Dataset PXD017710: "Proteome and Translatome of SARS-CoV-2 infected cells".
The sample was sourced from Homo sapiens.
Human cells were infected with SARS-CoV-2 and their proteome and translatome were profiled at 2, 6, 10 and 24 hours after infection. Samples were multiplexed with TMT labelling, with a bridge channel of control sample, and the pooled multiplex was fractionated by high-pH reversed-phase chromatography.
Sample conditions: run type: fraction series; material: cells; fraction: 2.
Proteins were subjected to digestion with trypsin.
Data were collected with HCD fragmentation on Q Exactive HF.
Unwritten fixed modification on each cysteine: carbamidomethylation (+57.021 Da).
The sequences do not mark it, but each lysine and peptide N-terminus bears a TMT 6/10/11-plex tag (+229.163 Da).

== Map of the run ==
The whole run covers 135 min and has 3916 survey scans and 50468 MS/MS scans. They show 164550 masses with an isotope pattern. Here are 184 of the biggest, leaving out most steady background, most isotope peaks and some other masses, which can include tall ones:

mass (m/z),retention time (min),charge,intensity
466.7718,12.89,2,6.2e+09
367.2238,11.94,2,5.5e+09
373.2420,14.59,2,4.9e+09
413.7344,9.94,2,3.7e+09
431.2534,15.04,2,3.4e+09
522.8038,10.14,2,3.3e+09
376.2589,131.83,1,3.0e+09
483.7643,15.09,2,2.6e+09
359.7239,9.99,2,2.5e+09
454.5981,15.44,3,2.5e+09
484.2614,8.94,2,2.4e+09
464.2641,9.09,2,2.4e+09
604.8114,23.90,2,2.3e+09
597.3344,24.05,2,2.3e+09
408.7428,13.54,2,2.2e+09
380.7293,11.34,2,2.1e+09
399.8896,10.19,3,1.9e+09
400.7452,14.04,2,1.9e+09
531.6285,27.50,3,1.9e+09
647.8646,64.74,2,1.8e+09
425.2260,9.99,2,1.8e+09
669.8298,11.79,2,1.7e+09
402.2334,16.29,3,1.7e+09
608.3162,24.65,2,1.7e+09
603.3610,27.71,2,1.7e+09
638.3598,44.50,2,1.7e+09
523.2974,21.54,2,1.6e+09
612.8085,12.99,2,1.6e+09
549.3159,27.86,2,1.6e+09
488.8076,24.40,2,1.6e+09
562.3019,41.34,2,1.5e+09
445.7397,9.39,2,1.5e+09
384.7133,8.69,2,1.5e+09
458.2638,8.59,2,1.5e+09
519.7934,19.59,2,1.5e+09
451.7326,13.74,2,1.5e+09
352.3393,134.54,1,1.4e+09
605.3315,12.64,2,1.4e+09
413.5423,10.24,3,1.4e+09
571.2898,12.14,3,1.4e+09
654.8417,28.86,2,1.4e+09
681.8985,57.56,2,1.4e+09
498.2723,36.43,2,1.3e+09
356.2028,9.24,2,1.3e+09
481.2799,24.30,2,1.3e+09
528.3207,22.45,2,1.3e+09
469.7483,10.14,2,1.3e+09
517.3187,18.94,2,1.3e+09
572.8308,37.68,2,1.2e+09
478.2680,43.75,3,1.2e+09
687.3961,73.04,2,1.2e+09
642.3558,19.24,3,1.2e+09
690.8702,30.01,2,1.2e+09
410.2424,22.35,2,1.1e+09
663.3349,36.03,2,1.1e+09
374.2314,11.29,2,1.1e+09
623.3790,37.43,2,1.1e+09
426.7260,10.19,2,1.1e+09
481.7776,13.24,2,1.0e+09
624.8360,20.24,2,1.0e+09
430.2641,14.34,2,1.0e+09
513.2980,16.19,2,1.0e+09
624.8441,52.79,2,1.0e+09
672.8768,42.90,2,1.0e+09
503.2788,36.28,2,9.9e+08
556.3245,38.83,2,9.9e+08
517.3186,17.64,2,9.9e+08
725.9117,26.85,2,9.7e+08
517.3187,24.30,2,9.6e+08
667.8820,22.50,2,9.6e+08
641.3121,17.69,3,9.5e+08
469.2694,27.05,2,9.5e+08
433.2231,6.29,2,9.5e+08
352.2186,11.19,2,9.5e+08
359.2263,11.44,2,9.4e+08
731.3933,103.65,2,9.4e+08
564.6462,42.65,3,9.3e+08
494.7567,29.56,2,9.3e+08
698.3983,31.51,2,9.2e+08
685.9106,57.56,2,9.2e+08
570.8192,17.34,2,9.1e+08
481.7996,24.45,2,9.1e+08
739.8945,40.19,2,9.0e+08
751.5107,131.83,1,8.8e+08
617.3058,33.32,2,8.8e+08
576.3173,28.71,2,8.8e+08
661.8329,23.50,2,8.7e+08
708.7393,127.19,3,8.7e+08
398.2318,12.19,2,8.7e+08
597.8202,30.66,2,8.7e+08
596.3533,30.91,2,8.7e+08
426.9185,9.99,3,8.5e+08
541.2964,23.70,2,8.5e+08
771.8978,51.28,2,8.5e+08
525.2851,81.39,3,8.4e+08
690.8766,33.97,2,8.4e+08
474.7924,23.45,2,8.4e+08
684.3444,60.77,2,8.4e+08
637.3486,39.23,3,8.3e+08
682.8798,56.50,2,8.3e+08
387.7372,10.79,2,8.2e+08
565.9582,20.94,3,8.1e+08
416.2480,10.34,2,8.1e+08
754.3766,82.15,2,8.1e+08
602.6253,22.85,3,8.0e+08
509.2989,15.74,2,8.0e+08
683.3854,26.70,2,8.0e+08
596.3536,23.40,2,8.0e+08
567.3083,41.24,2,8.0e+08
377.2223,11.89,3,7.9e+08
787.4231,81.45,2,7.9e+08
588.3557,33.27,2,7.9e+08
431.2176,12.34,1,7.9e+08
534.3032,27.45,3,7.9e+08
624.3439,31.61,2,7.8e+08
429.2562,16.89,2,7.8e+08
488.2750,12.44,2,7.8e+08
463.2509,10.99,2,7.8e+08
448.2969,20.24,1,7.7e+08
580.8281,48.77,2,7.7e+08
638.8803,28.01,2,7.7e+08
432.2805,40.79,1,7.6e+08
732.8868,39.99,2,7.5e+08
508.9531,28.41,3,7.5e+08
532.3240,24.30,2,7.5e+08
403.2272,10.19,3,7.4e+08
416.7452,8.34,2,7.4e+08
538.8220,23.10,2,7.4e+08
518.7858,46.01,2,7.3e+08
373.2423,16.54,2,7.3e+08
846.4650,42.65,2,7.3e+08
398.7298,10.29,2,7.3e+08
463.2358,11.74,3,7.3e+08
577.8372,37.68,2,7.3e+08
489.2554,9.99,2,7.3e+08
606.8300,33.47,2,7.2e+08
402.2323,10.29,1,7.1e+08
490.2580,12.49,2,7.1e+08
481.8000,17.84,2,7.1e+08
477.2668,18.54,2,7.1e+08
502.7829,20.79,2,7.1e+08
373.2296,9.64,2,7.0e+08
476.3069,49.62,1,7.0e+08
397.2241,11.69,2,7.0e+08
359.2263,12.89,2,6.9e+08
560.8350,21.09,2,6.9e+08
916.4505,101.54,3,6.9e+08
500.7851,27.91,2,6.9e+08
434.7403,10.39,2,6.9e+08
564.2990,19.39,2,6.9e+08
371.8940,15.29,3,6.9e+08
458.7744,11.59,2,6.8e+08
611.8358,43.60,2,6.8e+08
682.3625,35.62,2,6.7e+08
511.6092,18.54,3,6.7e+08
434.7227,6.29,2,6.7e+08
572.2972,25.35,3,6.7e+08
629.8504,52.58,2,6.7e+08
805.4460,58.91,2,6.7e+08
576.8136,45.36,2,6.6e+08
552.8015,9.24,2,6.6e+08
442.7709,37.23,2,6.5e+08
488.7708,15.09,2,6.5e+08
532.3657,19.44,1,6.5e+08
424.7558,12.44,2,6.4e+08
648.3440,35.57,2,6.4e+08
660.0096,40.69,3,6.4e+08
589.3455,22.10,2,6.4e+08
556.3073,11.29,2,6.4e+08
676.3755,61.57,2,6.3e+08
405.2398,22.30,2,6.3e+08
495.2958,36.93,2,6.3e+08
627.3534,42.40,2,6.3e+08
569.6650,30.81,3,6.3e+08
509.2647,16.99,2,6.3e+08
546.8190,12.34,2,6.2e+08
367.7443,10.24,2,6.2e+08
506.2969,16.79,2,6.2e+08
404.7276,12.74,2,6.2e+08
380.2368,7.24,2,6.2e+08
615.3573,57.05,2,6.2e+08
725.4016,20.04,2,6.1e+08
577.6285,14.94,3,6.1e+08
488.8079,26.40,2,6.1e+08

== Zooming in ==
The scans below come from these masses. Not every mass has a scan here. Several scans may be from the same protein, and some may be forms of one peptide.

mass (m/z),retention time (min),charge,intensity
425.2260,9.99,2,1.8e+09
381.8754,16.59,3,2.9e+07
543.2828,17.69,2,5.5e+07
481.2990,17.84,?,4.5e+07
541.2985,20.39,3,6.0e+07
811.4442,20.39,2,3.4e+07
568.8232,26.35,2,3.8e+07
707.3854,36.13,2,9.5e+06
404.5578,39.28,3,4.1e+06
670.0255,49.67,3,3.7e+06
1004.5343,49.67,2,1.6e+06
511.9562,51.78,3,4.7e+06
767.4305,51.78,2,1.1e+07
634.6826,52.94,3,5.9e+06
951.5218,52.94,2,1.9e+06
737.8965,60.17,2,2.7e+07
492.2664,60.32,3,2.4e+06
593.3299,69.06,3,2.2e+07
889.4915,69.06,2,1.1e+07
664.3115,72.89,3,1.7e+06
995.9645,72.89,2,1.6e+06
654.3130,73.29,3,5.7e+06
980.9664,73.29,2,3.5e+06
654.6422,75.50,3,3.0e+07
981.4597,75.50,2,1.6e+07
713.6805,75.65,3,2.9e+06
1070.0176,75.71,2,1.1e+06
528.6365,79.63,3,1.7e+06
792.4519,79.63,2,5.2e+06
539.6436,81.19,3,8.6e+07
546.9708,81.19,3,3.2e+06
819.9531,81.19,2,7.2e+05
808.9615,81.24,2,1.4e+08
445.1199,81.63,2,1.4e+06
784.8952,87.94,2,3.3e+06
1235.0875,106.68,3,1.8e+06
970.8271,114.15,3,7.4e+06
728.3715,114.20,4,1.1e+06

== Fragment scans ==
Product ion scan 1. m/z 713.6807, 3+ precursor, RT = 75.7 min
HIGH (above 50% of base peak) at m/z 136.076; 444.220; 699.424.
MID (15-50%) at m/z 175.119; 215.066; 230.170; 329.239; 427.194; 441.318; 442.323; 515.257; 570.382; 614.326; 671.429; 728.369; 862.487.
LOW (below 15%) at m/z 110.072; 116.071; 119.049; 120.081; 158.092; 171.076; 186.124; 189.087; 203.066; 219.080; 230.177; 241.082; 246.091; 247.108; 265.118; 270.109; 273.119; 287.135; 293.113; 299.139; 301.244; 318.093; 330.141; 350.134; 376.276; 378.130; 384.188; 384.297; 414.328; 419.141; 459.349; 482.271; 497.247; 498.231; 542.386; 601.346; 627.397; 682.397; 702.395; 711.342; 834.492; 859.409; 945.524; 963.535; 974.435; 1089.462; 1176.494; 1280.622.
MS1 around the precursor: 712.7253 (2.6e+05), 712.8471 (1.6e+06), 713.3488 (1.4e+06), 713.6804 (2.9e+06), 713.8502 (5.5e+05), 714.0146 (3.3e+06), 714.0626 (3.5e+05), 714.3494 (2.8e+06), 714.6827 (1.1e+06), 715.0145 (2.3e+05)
Interpretation: VLQEYTSDDMNVAPGDR (prob. 99%)
Protein: Brefeldin A-inhibited guanine nucleotide-exchange protein 2 (ARFGEF2, Q9Y6D5)
Identified fragments:
Y immonium: 136.076
y1-NH3: 158.092
int(TS-H2O): 171.076
y1: 175.119
int(TS): 189.087
int(SD): 203.066
intact tag: 230.170
int(MN): 246.091
int(YT-H2O): 247.108
int(YT): 265.118
int(PGD): 270.109
y2-NH3: 273.119
int(EY): 293.113
a1: 301.244
int(SDD): 318.093
b1: 329.239
y3-NH3: 330.141
a2: 414.328
int(TSDD): 419.141
y4-NH3: 427.194
b2: 442.323
y4: 444.220
y5-H2O: 497.247
y5-NH3: 498.231
y5: 515.257
a3: 542.386
b3: 570.382
y6: 614.326
a4: 671.429
b4-NH3: 682.397
b4: 699.424
y7-NH3: 711.342
y7: 728.369
a5: 834.492
y8: 859.409
b5: 862.487
b6-H2O: 945.524
b6: 963.535
y9: 974.435
y10: 1089.462
y11: 1176.494
b9: 1280.622

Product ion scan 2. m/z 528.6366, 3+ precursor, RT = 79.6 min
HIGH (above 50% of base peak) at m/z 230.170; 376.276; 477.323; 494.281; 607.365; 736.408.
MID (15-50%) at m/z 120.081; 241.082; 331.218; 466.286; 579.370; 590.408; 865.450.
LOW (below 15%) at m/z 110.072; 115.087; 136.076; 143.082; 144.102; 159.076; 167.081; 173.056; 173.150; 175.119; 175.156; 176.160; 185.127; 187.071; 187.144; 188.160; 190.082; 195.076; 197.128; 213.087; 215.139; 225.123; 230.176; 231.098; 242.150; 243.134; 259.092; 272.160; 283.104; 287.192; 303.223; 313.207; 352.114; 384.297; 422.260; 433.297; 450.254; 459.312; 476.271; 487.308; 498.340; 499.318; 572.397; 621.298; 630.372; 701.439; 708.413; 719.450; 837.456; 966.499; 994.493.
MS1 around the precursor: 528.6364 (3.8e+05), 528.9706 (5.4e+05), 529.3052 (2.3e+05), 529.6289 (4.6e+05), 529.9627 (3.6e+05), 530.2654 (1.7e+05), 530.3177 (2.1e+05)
Interpretation: TYLEEELTK (prob. 99%)
Protein: Inositol-trisphosphate 3-kinase A (ITPKA, P23677) (or a close relative)
Identified fragments:
Y immonium: 136.076
int(LT-CO): 187.144
int(LT-H2O): 197.128
int(LT): 215.139
int(LE-H2O): 225.123
intact tag: 230.170
int(EE-CO): 231.098
int(EE-H2O): 241.082
int(LE): 243.134
int(EE): 259.092
y3-NH3 2+: 287.192
a1: 303.223
b1: 331.218
y1: 376.276
y2-H2O: 459.312
a2: 466.286
b2-H2O: 476.271
y2: 477.323
b2: 494.281
y3-H2O: 572.397
a3: 579.370
y3: 590.408
b3: 607.365
y4-H2O: 701.439
a4: 708.413
y4: 719.450
b4: 736.408
a5: 837.456
b5: 865.450
a6: 966.499
b6: 994.493

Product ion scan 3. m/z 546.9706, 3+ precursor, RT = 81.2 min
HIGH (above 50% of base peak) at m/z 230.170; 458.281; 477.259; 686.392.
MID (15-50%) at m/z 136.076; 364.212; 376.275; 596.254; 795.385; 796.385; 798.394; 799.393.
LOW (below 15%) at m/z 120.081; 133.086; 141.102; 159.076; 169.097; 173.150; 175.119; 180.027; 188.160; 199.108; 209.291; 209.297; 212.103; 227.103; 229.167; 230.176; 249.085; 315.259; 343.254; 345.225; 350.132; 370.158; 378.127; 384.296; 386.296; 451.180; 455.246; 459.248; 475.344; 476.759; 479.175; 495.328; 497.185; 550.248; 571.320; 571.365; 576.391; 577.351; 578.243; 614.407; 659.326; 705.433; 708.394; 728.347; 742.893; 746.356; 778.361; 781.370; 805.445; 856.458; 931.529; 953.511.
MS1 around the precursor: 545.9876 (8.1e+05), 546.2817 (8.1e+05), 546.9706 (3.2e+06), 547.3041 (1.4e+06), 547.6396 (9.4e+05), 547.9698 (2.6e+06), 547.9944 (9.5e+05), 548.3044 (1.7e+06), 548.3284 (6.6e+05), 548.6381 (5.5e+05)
Interpretation: IDIDPEETVK + a sodium ion in place of a proton (+21.982 Da) (site open) (prob. 90%)
Protein: UV excision repair protein RAD23 homolog B (RAD23B, P54727)
Identified fragments:
int(PE-CO): 199.108
int(PE): 227.103
intact tag: 230.170
a1: 315.259
b1: 343.254
y4 2+: 364.212
y1: 376.275
int(PEE[Cation:Na]): 378.127
b2: 458.281
y2: 475.344
y6 2+: 477.259
int(PEE[Cation:Na]T): 479.175
b3: 571.365
y3: 576.391
int(PEE[Cation:Na]TV): 578.243
b4: 686.392
y5: 856.458
y6: 953.511

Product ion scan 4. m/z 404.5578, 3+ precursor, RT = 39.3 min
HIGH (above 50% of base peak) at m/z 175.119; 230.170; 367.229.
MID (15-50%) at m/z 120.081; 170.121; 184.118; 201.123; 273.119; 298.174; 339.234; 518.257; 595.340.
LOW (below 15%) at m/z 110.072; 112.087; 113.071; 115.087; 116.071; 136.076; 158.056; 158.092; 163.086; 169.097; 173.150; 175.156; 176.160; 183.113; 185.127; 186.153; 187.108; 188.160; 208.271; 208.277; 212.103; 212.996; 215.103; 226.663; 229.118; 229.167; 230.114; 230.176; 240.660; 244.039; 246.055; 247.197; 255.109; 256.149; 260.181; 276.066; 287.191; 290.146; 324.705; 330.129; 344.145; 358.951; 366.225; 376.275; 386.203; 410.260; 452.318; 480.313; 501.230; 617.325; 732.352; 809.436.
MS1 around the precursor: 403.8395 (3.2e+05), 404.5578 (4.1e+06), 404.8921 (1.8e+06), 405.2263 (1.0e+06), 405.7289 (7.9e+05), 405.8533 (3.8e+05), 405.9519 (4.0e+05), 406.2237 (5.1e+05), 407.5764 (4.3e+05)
Interpretation: HLDVDLDR (prob. 99%)
Protein: Brefeldin A-inhibited guanine nucleotide-exchange protein 2 (ARFGEF2, Q9Y6D5)
Identified fragments:
H immonium: 110.072
R-NH3 immonium: 112.087
y1-NH3: 158.092
y1: 175.119
b1 2+: 184.118
int(DV-CO): 187.108
int(LD-CO): 201.123
int(DV): 215.103
int(LD): 229.118
intact tag: 230.170
b2 2+: 240.660
y2-NH3: 273.119
y2: 290.146
b3 2+: 298.174
int(DVD): 330.129
a1: 339.234
int(DLD): 344.145
b1: 367.229
y3-NH3: 386.203
a2: 452.318
b2: 480.313
y4-NH3: 501.230
y4: 518.257
b3: 595.340
y5: 617.325
y6: 732.352
b5: 809.436

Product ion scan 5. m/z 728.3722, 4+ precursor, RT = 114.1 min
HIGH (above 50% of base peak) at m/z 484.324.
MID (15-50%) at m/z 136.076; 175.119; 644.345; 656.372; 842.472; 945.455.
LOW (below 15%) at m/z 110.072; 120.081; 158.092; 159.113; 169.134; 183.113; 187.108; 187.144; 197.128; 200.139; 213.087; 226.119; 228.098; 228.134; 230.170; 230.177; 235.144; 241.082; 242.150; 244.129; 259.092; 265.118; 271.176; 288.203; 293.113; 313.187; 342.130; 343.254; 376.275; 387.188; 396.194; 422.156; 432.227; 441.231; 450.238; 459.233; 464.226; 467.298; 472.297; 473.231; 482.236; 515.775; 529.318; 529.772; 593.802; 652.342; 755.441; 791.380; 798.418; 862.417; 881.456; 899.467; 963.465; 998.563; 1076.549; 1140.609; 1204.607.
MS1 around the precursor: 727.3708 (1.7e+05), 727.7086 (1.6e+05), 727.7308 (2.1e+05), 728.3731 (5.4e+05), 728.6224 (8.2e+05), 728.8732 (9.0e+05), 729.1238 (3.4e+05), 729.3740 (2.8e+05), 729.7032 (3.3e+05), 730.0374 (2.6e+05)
Interpretation: LEGDM[Oxidation]ATIQVYEETSGVSVGDPVLR (prob. 99%)
Protein: V-type proton ATPase catalytic subunit A (ATP6V1A, P38606)
Identified fragments:
Y immonium: 136.076
y1-NH3: 158.092
int(VS-CO): 159.113
int(PV-CO): 169.134
y1: 175.119
int(VS): 187.108
int(PV): 197.128
int(QV-CO): 200.139
int(DP): 213.087
int(SGV-H2O): 226.119
int(QV): 228.134
intact tag: 230.170
int(EE-H2O): 241.082
int(IQ): 242.150
int(SGV): 244.129
int(EE): 259.092
int(YE-CO): 265.118
y2-NH3: 271.176
y2: 288.203
int(YE): 293.113
b1: 343.254
int(YEE): 422.156
y4-NH3: 467.298
b2: 472.297
y4: 484.324
b3: 529.318
b4: 644.345
y6: 656.372
y7: 755.441
b5: 791.380
b6-CH4SO: 798.418
y8: 842.472
b6: 862.417
b7-CH4SO: 899.467
b7-H2O: 945.455
b7: 963.465
y10: 998.563
b8: 1076.549
b9-CH4SO: 1140.609
b9: 1204.607

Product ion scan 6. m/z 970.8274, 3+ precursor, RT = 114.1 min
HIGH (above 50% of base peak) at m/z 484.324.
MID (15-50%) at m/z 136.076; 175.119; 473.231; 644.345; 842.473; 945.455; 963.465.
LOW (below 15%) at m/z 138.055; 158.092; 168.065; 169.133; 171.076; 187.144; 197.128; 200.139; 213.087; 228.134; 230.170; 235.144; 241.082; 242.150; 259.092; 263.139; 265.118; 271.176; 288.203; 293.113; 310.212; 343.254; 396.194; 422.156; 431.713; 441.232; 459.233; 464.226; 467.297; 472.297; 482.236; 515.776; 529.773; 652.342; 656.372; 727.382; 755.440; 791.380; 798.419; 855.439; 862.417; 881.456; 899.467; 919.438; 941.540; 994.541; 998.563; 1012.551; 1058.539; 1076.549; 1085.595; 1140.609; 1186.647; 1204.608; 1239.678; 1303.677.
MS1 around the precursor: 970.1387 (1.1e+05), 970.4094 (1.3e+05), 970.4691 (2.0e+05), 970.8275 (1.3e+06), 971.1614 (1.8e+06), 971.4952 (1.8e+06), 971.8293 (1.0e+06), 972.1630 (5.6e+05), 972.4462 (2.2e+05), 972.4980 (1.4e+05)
Same neutral mass as scan 5, at another charge and at about the same time. Recurring here: scan 5's b9, y1, y2, y4, y6, y7, y8 and y10.
Interpretation: LEGDM[Oxidation]ATIQVYEETSGVSVGDPVLR (prob. 99%)
Protein: V-type proton ATPase catalytic subunit A (ATP6V1A, P38606)
Identified fragments:
Y immonium: 136.076
y1-NH3: 158.092
int(PV-CO): 169.133
y1: 175.119
int(PV): 197.128
int(QV-CO): 200.139
int(DP): 213.087
int(QV): 228.134
intact tag: 230.170
int(VY-CO): 235.144
int(EE-H2O): 241.082
int(IQ): 242.150
int(EE): 259.092
int(VY): 263.139
int(YE-CO): 265.118
y2-NH3: 271.176
y2: 288.203
int(YE): 293.113
int(PVL): 310.212
b1: 343.254
int(YEE): 422.156
y4-NH3: 467.297
b2: 472.297
y4: 484.324
b4: 644.345
y6: 656.372
b5-CH4SO: 727.382
y7: 755.440
b5: 791.380
b6-CH4SO: 798.419
y8: 842.473
b6: 862.417
b7-CH4SO: 899.467
y9: 941.540
b7-H2O: 945.455
b7: 963.465
y10: 998.563
b8-CH4SO: 1012.551
b8-H2O: 1058.539
b8: 1076.549
y11: 1085.595
b9-CH4SO: 1140.609
y12: 1186.647
b9: 1204.608
b10-CH4SO: 1239.678
b10: 1303.677

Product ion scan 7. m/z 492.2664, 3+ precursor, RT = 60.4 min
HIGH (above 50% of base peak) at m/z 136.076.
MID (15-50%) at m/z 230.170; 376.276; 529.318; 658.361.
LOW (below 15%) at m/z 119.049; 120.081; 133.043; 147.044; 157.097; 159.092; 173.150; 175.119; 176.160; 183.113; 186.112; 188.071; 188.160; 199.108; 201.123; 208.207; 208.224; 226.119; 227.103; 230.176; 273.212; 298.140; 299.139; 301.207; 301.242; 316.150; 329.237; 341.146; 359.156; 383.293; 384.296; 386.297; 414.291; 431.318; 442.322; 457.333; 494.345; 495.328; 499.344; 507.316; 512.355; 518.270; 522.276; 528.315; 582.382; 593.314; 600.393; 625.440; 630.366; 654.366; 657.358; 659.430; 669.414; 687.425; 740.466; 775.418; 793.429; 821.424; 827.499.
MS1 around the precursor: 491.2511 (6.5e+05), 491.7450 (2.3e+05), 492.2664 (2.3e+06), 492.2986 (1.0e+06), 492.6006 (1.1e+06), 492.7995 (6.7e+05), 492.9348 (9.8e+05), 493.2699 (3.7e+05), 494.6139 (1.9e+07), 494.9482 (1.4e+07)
Interpretation: ALDEYYDK (prob. 95%)
Protein: V-type proton ATPase catalytic subunit A (ATP6V1A, P38606)
Identified fragments:
Y immonium: 136.076
intact tag: 230.170
a1: 273.212
b1: 301.207
y1: 376.276
a2: 386.297
b2: 414.291
b3: 529.318
a4: 630.366
y3: 654.366
b4: 658.361
a5: 793.429
b5: 821.424

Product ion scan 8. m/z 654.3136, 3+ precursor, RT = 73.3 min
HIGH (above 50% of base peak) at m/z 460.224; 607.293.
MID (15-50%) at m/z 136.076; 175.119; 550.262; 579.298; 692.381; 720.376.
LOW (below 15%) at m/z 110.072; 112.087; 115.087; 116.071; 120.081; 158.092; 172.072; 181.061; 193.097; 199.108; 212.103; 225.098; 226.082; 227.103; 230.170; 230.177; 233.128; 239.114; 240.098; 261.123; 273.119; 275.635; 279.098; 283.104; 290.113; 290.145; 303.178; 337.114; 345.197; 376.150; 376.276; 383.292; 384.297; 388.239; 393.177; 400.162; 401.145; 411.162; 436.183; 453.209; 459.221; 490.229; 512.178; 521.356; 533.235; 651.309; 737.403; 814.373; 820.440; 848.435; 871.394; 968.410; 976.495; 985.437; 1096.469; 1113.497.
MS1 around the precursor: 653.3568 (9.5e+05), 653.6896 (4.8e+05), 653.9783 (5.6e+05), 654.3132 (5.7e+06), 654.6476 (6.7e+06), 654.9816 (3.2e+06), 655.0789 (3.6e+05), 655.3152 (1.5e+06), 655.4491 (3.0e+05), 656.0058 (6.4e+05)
Interpretation: DDFLQQNGYTPYDR (prob. 99%)
Protein: V-type proton ATPase catalytic subunit A (ATP6V1A, P38606)
Identified fragments:
R-NH3 immonium: 112.087
F immonium: 120.081
Y immonium: 136.076
y1-NH3: 158.092
int(NG): 172.072
y1: 175.119
int(TP): 199.108
intact tag: 230.170
int(PY-CO): 233.128
int(PY): 261.123
y2-NH3: 273.119
y4 2+: 275.635
int(YD): 279.098
y2: 290.145
b1: 345.197
int(PYD): 376.150
y3-NH3: 436.183
y3: 453.209
b2: 460.224
y4-NH3: 533.235
y4: 550.262
a3: 579.298
b3: 607.293
y5: 651.309
a4: 692.381
b4: 720.376
y6: 814.373
a5: 820.440
b5: 848.435
y7: 871.394
y8-NH3: 968.410
b6: 976.495
y8: 985.437
y9-NH3: 1096.469
y9: 1113.497

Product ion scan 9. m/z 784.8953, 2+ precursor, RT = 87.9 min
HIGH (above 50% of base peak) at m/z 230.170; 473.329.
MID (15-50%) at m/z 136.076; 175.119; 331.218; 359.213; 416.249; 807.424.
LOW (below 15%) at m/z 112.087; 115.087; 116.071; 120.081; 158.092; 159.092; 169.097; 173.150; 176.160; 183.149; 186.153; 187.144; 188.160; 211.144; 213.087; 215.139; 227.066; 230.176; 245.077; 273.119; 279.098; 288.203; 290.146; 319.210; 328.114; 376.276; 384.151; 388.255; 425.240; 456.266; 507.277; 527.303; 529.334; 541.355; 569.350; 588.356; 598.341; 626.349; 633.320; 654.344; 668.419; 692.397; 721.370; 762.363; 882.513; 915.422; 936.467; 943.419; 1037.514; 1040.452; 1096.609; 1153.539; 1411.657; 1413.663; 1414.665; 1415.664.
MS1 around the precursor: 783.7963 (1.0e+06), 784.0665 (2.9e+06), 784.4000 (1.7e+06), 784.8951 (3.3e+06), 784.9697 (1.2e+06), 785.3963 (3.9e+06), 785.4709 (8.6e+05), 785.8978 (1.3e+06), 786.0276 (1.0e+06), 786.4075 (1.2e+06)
Interpretation: WLYDETLEDR (prob. 99%)
Protein: Dimethyladenosine transferase 2, mitochondrial (TFB2M, Q9H5Q4)
Identified fragments:
R-NH3 immonium: 112.087
Y immonium: 136.076
y1-NH3: 158.092
W immonium: 159.092
y1: 175.119
intact tag: 230.170
y2-NH3: 273.119
y2: 290.146
a1: 388.255
b1: 416.249
b2: 529.334
y5: 633.320
b3: 692.397
y6: 762.363
b4: 807.424
b5: 936.467
b6: 1037.514
y8: 1040.452
y9: 1153.539
Further peaks fit a co-eluting peptide: EPLVDVVDPK (2+), giving y1 376.276, b2 456.266, y2 473.329, b3 569.350, y3 588.356, b4 668.419, b6 882.513, b8 1096.609

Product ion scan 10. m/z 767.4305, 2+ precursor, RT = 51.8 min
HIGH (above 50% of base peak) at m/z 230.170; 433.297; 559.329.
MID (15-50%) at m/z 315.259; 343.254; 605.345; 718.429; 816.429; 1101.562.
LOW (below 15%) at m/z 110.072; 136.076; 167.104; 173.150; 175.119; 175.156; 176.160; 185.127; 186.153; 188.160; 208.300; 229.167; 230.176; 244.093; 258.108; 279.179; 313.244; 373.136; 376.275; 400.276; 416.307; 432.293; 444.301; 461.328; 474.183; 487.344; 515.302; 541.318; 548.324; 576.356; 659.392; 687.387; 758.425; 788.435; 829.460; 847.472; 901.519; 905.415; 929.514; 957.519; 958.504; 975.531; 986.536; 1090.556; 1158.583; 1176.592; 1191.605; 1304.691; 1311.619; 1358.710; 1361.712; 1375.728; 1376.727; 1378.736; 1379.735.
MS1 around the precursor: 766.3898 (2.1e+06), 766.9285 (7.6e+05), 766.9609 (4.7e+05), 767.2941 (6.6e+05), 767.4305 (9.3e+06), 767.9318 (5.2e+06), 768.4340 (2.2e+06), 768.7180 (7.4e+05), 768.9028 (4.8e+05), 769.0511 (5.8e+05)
Interpretation: LTDQEIGDGK (prob. 99%)
Protein: Brefeldin A-inhibited guanine nucleotide-exchange protein 2 (ARFGEF2, Q9Y6D5)
Identified fragments:
intact tag: 230.170
int(DQ): 244.093
int(QE): 258.108
a1: 315.259
b1: 343.254
int(DQE): 373.136
y1: 376.275
a2: 416.307
y2: 433.297
b2: 444.301
int(TDQE): 474.183
b3-H2O: 541.318
y3: 548.324
b3: 559.329
y4: 605.345
a4: 659.392
b4: 687.387
y5: 718.429
parent-H2O 2+: 758.425
a5: 788.435
b5: 816.429
y6-H2O: 829.460
y6: 847.472
a6: 901.519
b6: 929.514
y7-H2O: 957.519
y7-NH3: 958.504
y7: 975.531
b7: 986.536
y8: 1090.556
b8: 1101.562
b9: 1158.583
y9: 1191.605

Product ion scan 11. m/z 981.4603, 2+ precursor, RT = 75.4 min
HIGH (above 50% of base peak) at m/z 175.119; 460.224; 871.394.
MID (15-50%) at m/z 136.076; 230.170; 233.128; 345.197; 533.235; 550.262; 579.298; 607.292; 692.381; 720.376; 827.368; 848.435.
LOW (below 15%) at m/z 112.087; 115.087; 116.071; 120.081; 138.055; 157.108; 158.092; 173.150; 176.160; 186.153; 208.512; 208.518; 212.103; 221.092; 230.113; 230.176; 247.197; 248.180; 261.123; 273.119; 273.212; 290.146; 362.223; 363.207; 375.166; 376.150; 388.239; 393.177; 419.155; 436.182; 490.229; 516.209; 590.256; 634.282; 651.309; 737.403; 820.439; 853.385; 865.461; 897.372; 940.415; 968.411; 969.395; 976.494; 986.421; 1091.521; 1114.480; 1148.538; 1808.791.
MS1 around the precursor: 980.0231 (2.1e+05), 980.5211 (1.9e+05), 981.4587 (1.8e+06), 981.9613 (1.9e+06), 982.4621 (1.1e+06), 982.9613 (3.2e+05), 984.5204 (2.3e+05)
Compared with scan 8, the neutral mass is about 0.99 Da heavier. The peaks in common include scan 8's b4, b5, b6, y1, y2, y4, y5 and y7. Shifted by that mass: scan 8's y8 to 986.421, y9 to 1114.480.
Interpretation: DDFLQQN[Deamidated]GYTPYDR (prob. 99%)
Protein: V-type proton ATPase catalytic subunit A (ATP6V1A, P38606)
Identified fragments:
R-NH3 immonium: 112.087
F immonium: 120.081
Y immonium: 136.076
y1-H2O: 157.108
y1-NH3: 158.092
y1: 175.119
int(GY): 221.092
intact tag: 230.170
int(PY-CO): 233.128
int(PY): 261.123
y2-NH3: 273.119
y2: 290.146
b1: 345.197
int(PYD): 376.150
y3-NH3: 436.182
b2: 460.224
y4-NH3: 533.235
y4: 550.262
a3: 579.298
b3: 607.292
y5-NH3: 634.282
y5: 651.309
a4: 692.381
b4: 720.376
a5: 820.439
b5: 848.435
y7-H2O: 853.385
y7: 871.394
y8-H2O: 968.411
y8-NH3: 969.395
b6: 976.494
y8: 986.421
b7: 1091.521
y9: 1114.480
b8: 1148.538

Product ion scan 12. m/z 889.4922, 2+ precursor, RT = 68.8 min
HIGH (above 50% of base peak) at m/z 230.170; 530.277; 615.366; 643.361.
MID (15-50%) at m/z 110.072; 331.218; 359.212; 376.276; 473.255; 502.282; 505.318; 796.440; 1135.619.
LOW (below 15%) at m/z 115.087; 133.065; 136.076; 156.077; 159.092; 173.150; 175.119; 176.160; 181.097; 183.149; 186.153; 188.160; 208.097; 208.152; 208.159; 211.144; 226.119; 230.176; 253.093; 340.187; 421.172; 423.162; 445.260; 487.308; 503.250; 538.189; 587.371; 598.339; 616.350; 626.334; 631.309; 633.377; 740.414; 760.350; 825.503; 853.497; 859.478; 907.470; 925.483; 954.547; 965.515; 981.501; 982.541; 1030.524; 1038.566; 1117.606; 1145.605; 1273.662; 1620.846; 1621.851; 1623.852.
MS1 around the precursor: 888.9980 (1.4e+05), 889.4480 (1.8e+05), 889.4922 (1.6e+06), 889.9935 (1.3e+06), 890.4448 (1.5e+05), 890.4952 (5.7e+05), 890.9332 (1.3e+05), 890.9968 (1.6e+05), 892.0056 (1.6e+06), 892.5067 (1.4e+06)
Interpretation: ENGLPLEYQEK (prob. 99%)
Protein: Gamma-glutamylcyclotransferase (GGCT, O75223)
Identified fragments:
Y immonium: 136.076
int(LP-CO): 183.149
int(LP): 211.144
intact tag: 230.170
a1: 331.218
int(PLE): 340.187
b1: 359.212
y1: 376.276
int(EYQ): 421.172
a2: 445.260
b2: 473.255
y2-H2O: 487.308
a3: 502.282
int(PLEY): 503.250
y2: 505.318
b3: 530.277
y3-H2O: 615.366
y3-NH3: 616.350
b4-NH3: 626.334
int(PLEYQ): 631.309
y3: 633.377
b4: 643.361
b5: 740.414
int(PLEYQE): 760.350
y4: 796.440
a6: 825.503
b6: 853.497
y5-H2O: 907.470
y5: 925.483
a7: 954.547
b7-NH3: 965.515
b7: 982.541
y6: 1038.566
y7-H2O: 1117.606
y7: 1135.619
b8: 1145.605
b9: 1273.662

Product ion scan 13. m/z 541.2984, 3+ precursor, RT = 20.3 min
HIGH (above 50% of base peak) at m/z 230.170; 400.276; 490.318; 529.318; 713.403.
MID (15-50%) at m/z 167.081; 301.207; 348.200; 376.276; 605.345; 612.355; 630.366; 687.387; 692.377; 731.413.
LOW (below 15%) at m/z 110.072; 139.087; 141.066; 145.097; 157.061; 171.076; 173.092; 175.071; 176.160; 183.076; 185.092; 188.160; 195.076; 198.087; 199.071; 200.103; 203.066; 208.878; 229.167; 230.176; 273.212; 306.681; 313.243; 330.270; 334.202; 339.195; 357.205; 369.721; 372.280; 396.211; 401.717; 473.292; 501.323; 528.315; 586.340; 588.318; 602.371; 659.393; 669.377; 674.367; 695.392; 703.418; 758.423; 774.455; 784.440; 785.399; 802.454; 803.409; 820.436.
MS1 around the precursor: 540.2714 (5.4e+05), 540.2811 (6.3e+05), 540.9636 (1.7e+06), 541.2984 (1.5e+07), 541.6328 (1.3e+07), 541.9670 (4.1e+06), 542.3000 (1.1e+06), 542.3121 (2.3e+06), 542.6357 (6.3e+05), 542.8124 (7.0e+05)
Interpretation: AVETTAQSDNK (prob. 99%)
Protein: V-type proton ATPase catalytic subunit A (ATP6V1A, P38606)
Identified fragments:
int(TA-CO): 145.097
int(TA): 173.092
int(SD-CO): 175.071
int(AQ): 200.103
int(SD): 203.066
intact tag: 230.170
a1: 273.212
b1: 301.207
a2: 372.280
y1: 376.276
b2: 400.276
y5-H2O 2+: 401.717
y2-NH3: 473.292
y2: 490.318
a3: 501.323
b3: 529.318
y3-NH3: 588.318
a4: 602.371
y3: 605.345
b4-H2O: 612.355
b4: 630.366
y4-H2O: 674.367
y4: 692.377
a5: 703.418
b5-H2O: 713.403
b5: 731.413
a6: 774.455
b6-H2O: 784.440
b6: 802.454
y5-NH3: 803.409
y5: 820.436

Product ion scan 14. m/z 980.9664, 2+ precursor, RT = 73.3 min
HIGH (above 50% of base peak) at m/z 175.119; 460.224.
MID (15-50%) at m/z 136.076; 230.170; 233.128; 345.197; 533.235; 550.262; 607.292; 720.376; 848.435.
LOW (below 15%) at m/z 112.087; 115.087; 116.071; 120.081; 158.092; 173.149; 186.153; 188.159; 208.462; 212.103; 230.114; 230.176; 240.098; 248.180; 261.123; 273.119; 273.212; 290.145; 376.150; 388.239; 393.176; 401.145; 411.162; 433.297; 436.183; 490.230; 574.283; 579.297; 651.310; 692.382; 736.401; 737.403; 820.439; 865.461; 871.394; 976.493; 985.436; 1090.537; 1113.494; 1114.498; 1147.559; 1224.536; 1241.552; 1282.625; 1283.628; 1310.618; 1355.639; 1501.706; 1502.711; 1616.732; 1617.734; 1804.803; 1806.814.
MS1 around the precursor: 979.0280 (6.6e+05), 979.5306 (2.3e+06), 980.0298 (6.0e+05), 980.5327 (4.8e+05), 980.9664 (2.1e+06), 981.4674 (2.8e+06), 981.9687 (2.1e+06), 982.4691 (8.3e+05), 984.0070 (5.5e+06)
The same neutral mass as scan 8, at another charge and at about the same time. The peaks in common include scan 8's b6, y1, y2, y4, y5, y7, y8 and y9.
Interpretation: DDFLQQNGYTPYDR (prob. 99%)
Protein: V-type proton ATPase catalytic subunit A (ATP6V1A, P38606)
Identified fragments:
R-NH3 immonium: 112.087
F immonium: 120.081
Y immonium: 136.076
y1-NH3: 158.092
y1: 175.119
intact tag: 230.170
int(PY-CO): 233.128
int(PY): 261.123
y2-NH3: 273.119
y2: 290.145
b1: 345.197
int(PYD): 376.150
y3-NH3: 436.183
b2: 460.224
y4-NH3: 533.235
y4: 550.262
a3: 579.297
b3: 607.292
y5: 651.310
a4: 692.382
b4: 720.376
a5: 820.439
b5: 848.435
y7: 871.394
b6: 976.493
y8: 985.436
b7: 1090.537
y9: 1113.494
y9 13C: 1114.498
b8: 1147.559
y10-NH3: 1224.536
y10: 1241.552
a9: 1282.625
a9 13C: 1283.628
b9: 1310.618
y12: 1501.706
y12 13C: 1502.711
y13: 1616.732
y13 13C: 1617.734

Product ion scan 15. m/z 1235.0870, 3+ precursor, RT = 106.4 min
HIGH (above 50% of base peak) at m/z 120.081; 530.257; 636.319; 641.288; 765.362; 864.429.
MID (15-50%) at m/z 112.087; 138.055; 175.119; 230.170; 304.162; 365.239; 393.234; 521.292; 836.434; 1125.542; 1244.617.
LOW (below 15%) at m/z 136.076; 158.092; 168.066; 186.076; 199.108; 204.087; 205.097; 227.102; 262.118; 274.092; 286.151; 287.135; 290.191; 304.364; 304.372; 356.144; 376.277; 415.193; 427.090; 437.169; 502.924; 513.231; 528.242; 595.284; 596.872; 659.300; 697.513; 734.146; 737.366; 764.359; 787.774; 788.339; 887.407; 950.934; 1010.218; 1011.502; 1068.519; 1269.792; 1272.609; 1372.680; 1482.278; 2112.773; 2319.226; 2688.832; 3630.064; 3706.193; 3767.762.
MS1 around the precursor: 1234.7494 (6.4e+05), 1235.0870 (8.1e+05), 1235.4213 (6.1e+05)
Interpretation: no confident match

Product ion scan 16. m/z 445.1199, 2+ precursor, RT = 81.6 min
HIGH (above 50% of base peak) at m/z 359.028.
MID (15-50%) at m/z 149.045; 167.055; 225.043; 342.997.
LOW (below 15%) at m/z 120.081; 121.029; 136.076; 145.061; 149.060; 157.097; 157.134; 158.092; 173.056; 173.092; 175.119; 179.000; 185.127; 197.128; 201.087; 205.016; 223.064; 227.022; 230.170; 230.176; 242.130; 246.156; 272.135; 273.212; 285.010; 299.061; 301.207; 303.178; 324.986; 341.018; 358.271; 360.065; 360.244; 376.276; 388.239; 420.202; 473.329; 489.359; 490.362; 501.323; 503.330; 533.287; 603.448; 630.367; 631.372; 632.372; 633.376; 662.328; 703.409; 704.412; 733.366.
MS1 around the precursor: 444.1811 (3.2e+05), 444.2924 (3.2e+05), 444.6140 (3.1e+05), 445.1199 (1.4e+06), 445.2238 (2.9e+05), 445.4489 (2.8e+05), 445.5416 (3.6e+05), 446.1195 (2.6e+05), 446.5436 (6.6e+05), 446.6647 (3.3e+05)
Interpretation: none found

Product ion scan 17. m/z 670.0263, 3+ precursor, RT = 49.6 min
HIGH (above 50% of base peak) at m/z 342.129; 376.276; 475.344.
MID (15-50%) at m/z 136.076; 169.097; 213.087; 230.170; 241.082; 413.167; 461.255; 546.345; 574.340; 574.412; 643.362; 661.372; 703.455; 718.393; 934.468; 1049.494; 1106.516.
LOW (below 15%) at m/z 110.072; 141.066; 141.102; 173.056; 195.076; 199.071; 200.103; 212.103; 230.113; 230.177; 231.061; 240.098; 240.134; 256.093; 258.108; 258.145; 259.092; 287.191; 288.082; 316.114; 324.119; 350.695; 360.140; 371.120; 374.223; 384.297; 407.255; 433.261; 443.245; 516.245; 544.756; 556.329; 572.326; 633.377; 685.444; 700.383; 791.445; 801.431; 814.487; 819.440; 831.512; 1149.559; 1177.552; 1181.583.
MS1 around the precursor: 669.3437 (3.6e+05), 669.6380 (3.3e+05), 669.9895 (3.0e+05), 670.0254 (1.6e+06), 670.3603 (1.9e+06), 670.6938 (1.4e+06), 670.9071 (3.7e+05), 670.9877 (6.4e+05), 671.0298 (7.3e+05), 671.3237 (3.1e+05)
Interpretation: GSSLSGTDDGAQEVVK (prob. 99%)
Protein: Brefeldin A-inhibited guanine nucleotide-exchange protein 2 (ARFGEF2, Q9Y6D5)
Identified fragments:
int(DG): 173.056
int(AQ): 200.103
int(QE-CO): 230.113
intact tag: 230.170
int(DD): 231.061
int(QE-H2O): 240.098
int(LSG-H2O): 240.134
int(QE): 258.108
int(LSG): 258.145
b1: 287.191
int(DDG): 288.082
b2: 374.223
y1: 376.276
y5-H2O 2+: 407.255
a3: 433.261
b3-H2O: 443.245
b3: 461.255
y2: 475.344
a4: 546.345
b4-H2O: 556.329
b4: 574.340
y3: 574.412
a5: 633.377
b5-H2O: 643.362
b5: 661.372
y4-H2O: 685.444
b6-H2O: 700.383
y4: 703.455
b6: 718.393
a7: 791.445
b7-H2O: 801.431
y5-NH3: 814.487
b7: 819.440
y5: 831.512
b8: 934.468
b9: 1049.494
b10: 1106.516
a11: 1149.559
b11: 1177.552

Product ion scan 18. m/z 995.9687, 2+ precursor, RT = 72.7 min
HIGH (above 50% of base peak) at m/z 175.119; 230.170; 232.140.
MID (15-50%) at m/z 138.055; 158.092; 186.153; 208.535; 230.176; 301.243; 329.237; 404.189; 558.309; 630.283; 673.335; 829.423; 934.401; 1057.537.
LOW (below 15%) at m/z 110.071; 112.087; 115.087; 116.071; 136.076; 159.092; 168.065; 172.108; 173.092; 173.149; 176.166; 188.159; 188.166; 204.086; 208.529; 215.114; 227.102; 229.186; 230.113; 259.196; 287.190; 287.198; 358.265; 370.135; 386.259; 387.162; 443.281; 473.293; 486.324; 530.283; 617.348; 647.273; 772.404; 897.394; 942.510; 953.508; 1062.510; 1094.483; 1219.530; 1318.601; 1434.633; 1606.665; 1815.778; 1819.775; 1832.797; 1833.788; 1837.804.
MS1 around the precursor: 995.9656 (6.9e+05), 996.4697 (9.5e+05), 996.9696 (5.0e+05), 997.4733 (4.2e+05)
Interpretation: VNDDVGIDWTNENDR (prob. 99%)
Protein: cGMP-inhibited 3',5'-cyclic phosphodiesterase 3A (PDE3A, Q14432)
Identified fragments:
R-NH3 immonium: 112.087
y1-NH3: 158.092
W immonium: 159.092
y1: 175.119
intact tag: 230.170
a1: 301.243
b1: 329.237
y3-NH3: 387.162
y3: 404.189
b2: 443.281
b3: 558.309
y5: 647.273
b4: 673.335
b5: 772.404
b6: 829.423
y7: 934.401
b7: 942.510
b8: 1057.537
y10: 1219.530
y11: 1318.601

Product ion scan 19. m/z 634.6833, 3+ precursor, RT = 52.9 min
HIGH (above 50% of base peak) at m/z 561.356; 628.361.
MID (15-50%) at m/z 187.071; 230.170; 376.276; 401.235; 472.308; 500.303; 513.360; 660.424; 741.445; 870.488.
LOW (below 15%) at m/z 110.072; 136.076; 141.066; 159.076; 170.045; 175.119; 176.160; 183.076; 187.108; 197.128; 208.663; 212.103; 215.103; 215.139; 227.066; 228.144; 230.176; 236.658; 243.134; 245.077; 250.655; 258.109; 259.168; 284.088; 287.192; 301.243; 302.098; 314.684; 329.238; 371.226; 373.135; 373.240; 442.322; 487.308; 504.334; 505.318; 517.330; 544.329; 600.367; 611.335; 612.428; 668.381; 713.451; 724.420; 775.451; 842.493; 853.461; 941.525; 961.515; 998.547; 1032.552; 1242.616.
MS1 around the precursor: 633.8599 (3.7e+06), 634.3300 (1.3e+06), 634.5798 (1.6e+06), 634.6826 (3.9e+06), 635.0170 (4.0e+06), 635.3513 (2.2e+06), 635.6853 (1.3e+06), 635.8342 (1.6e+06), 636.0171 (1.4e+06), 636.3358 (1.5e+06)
Interpretation: GNVQLEAGEDVGQK (prob. 99%)
Protein: Inositol-trisphosphate 3-kinase A (ITPKA, P23677)
Identified fragments:
int(GE-CO): 159.076
int(GE): 187.071
int(DV-CO): 187.108
int(DV): 215.103
int(LE-CO): 215.139
int(ED-H2O): 227.066
intact tag: 230.170
int(LE): 243.134
int(ED): 245.077
int(EAG): 258.109
int(GED-H2O): 284.088
b1: 287.192
int(GED): 302.098
int(AGED): 373.135
a2: 373.240
y1: 376.276
b2: 401.235
a3: 472.308
y2-NH3: 487.308
b3: 500.303
y2: 504.334
y3-NH3: 544.329
y3: 561.356
a4: 600.367
b4-NH3: 611.335
b4: 628.361
y4: 660.424
a5: 713.451
b5-NH3: 724.420
b5: 741.445
y5: 775.451
a6: 842.493
b6-NH3: 853.461
b6: 870.488
b7: 941.525
y7: 961.515
b8: 998.547
y8: 1032.552
b10: 1242.616

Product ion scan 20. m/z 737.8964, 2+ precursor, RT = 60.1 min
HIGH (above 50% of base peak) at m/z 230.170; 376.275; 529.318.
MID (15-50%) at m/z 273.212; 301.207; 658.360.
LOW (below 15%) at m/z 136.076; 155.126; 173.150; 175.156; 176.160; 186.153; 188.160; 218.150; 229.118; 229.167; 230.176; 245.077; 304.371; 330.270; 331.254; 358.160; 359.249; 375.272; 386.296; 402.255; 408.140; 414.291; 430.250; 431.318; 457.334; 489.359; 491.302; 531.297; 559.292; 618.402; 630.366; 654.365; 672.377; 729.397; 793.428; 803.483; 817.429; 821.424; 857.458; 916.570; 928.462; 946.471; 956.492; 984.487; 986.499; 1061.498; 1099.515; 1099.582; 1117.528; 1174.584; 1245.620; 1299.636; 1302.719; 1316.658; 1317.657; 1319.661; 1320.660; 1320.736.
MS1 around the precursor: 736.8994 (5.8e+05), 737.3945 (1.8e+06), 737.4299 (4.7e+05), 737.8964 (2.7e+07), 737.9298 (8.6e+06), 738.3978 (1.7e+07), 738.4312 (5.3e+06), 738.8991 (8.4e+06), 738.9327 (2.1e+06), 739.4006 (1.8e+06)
The same neutral mass as scan 7, in a different charge state and at about the same time. Shared peaks include scan 7's b1, b2, b3, b4, b5, y1 and y3.
Interpretation: ALDEYYDK (prob. 99%)
Protein: V-type proton ATPase catalytic subunit A (ATP6V1A, P38606)
Identified fragments:
Y immonium: 136.076
int(LD): 229.118
intact tag: 230.170
int(DE): 245.077
a1: 273.212
b1: 301.207
int(LDE): 358.160
y1-NH3: 359.249
y1: 376.275
a2: 386.296
int(DEY): 408.140
b2: 414.291
y2: 491.302
b3: 529.318
a4: 630.366
y3: 654.365
b4: 658.360
a5: 793.428
y4: 817.429
b5: 821.424
y5-H2O: 928.462
y5: 946.471
a6: 956.492
b6: 984.487
y6: 1061.498
b7: 1099.515
y7: 1174.584
Further peaks fit a co-eluting peptide: AEELGQELK (2+), giving b2 430.250, y2 489.359, b3 559.292, y3 618.402, b4 672.377, b5 729.397, y5 803.483, b6 857.458, y6 916.570, b7 986.499, b8 1099.582

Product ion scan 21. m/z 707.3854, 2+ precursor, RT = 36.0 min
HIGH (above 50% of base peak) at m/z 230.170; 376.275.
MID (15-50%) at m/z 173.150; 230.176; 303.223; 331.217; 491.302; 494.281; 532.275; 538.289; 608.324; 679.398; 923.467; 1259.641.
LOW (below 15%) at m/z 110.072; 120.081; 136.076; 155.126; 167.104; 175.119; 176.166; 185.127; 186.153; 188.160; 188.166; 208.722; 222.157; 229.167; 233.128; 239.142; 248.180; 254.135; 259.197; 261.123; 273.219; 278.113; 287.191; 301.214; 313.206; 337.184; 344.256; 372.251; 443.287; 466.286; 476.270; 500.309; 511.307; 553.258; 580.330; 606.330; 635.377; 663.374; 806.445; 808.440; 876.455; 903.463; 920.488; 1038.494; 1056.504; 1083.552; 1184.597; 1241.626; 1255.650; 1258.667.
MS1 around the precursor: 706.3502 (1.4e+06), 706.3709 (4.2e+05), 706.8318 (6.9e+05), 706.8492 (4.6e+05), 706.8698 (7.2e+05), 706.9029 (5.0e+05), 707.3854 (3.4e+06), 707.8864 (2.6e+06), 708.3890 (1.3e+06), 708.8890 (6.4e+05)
Interpretation: TYNVTDDK (prob. 99%)
Protein: cGMP-inhibited 3',5'-cyclic phosphodiesterase 3A (PDE3A, Q14432)
Identified fragments:
Y immonium: 136.076
intact tag: 230.170
int(YN): 278.113
a1: 303.223
b1: 331.217
y1: 376.275
a2: 466.286
b2-H2O: 476.270
y2: 491.302
b2: 494.281
a3: 580.330
y3: 606.330
b3: 608.324
y5: 806.445
b5: 808.440
y6-NH3: 903.463
y6: 920.488
b6: 923.467
b7: 1038.494
y7: 1083.552

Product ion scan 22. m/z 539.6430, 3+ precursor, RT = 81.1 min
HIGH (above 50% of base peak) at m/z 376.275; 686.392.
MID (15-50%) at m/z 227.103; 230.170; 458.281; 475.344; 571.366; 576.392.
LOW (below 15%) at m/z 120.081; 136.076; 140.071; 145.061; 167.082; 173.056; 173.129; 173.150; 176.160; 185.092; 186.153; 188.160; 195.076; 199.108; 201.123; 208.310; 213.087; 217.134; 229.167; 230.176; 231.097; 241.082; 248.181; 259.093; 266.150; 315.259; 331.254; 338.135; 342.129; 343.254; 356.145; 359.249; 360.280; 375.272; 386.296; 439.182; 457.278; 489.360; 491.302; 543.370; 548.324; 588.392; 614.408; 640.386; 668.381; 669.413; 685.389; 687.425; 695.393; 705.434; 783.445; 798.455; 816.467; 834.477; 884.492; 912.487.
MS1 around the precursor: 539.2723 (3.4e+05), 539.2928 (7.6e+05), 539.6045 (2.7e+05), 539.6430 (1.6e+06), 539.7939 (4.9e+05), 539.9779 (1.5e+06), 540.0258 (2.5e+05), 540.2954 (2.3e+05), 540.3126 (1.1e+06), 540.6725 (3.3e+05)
Against scan 3, the neutral mass is about 21.98 Da lighter. Recurring here: scan 3's b1, b2, b3, b4, y1, y2 and y3. Moved by the same mass: scan 3's y5 to 834.477.
Interpretation: IDIDPEETVK (prob. 99%)
Protein: UV excision repair protein RAD23 homolog B (RAD23B, P54727)
Identified fragments:
int(TV-CO): 173.129
int(DP-CO): 185.092
int(PE-CO): 199.108
int(TV): 201.123
int(DP): 213.087
int(PE): 227.103
intact tag: 230.170
int(ET): 231.097
int(EE-H2O): 241.082
int(EE): 259.093
a1: 315.259
int(PEE-H2O): 338.135
int(DPE): 342.129
b1: 343.254
int(PEE): 356.145
y1-NH3: 359.249
y1: 376.275
b2: 458.281
y2: 475.344
a3: 543.370
b3: 571.366
y3: 576.392
b4-H2O: 668.381
b4: 686.392
y4-H2O: 687.425
y4: 705.434
b5: 783.445
y5-H2O: 816.467
y5: 834.477
a6: 884.492
b6: 912.487

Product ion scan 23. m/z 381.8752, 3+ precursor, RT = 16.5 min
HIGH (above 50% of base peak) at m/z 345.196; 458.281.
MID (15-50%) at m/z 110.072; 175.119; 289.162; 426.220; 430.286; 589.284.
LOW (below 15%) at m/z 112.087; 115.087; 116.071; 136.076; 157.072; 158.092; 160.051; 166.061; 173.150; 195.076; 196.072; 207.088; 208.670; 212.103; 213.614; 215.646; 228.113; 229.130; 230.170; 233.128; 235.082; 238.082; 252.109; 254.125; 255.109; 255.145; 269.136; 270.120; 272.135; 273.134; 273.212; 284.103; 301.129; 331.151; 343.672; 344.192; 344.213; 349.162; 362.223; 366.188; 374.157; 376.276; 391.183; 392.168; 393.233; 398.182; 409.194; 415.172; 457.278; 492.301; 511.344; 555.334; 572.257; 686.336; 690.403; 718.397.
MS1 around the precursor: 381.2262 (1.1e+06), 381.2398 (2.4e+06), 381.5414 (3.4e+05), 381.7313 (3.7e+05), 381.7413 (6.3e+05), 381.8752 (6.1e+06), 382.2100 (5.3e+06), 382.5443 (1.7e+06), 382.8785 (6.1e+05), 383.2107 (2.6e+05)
Interpretation: DIPYHNR (prob. 99%)
Protein: cGMP-inhibited 3',5'-cyclic phosphodiesterase 3A (PDE3A, Q14432) (or a close relative)
Identified fragments:
H immonium: 110.072
R-NH3 immonium: 112.087
Y immonium: 136.076
y1-NH3: 158.092
y1: 175.119
y3 2+: 213.614
intact tag: 230.170
int(HN): 252.109
y2-NH3: 272.135
int(YH-CO): 273.134
y2: 289.162
int(YH): 301.129
y5 2+: 343.672
b1: 345.196
int(PYH): 398.182
y3-NH3: 409.194
int(YHN): 415.172
y3: 426.220
a2: 430.286
b2: 458.281
b3: 555.334
y4-NH3: 572.257
y4: 589.284
y5: 686.336
a4: 690.403
b4: 718.397

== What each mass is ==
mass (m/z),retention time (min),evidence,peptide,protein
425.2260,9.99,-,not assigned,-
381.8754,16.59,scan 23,DIPYHNR,PDE3A (or a close relative)
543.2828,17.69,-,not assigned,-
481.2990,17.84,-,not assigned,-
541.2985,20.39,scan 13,AVETTAQSDNK,ATP6V1A
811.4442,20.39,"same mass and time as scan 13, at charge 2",AVETTAQSDNK,ATP6V1A
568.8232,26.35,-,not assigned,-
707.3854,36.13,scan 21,TYNVTDDK,PDE3A
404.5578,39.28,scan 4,HLDVDLDR,ARFGEF2
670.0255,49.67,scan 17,GSSLSGTDDGAQEVVK,ARFGEF2
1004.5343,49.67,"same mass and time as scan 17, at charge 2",GSSLSGTDDGAQEVVK,ARFGEF2
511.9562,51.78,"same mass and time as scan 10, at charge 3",LTDQEIGDGK,ARFGEF2
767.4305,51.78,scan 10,LTDQEIGDGK,ARFGEF2
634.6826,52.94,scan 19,GNVQLEAGEDVGQK,ITPKA
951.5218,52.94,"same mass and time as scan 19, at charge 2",GNVQLEAGEDVGQK,ITPKA
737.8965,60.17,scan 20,ALDEYYDK,ATP6V1A
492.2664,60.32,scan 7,ALDEYYDK,ATP6V1A
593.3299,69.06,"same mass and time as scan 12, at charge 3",ENGLPLEYQEK,GGCT
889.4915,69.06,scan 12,ENGLPLEYQEK,GGCT
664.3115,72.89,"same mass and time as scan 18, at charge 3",VNDDVGIDWTNENDR,PDE3A
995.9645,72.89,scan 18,VNDDVGIDWTNENDR,PDE3A
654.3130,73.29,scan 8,DDFLQQNGYTPYDR,ATP6V1A
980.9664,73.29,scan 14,DDFLQQNGYTPYDR,ATP6V1A
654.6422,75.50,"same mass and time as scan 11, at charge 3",DDFLQQN[Deamidated]GYTPYDR,ATP6V1A
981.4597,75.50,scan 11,DDFLQQN[Deamidated]GYTPYDR,ATP6V1A
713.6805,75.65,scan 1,VLQEYTSDDMNVAPGDR,ARFGEF2
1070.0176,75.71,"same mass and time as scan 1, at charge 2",VLQEYTSDDMNVAPGDR,ARFGEF2
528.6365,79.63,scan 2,TYLEEELTK,ITPKA (or a close relative)
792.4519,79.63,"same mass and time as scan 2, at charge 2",TYLEEELTK,ITPKA (or a close relative)
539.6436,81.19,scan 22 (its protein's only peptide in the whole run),IDIDPEETVK,RAD23B (rests on one peptide)
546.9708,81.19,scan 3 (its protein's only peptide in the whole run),"IDIDPEETVK and a sodium ion in place of a proton (+21.982 Da), position not fixed by the fragments",RAD23B (rests on one peptide)
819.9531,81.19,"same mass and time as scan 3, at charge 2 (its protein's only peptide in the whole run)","IDIDPEETVK, carrying a sodium ion in place of a proton (+21.982 Da) at an undetermined site",RAD23B (rests on one peptide)
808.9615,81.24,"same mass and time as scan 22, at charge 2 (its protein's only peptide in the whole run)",IDIDPEETVK,RAD23B (rests on one peptide)
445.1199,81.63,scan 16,not assigned,-
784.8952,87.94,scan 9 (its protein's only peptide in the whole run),WLYDETLEDR,TFB2M (rests on one peptide)
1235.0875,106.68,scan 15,not assigned,-
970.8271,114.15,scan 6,LEGDM[Oxidation]ATIQVYEETSGVSVGDPVLR,ATP6V1A
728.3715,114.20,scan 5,LEGDM[Oxidation]ATIQVYEETSGVSVGDPVLR,ATP6V1A

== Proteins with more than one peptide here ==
- Scans 1, 4, 10 and 17: 4 peptides of Brefeldin A-inhibited guanine nucleotide-exchange protein 2 (ARFGEF2, Q9Y6D5). These scans cover residues 275-290, 596-605, 1307-1323 and 1502-1509 of its 1785 residues.
- Scans 2 and 19: 2 peptides of Inositol-trisphosphate 3-kinase A (ITPKA, P23677). These scans cover residues 151-164 and 269-277 of its 461 residues. 1 of the peptides could also come from a close relative.
- Scans 5, 6, 7, 8, 11, 13, 14 and 20: 4 peptides of V-type proton ATPase catalytic subunit A (ATP6V1A, P38606). These scans cover residues 57-81, 460-467, 517-530 and 554-564 of its 617 residues.
- Scans 18, 21 and 23: 3 peptides of cGMP-inhibited 3',5'-cyclic phosphodiesterase 3A (PDE3A, Q14432). These scans cover residues 748-754, 806-813 and 924-938 of its 1141 residues. 1 of the peptides could also come from a close relative.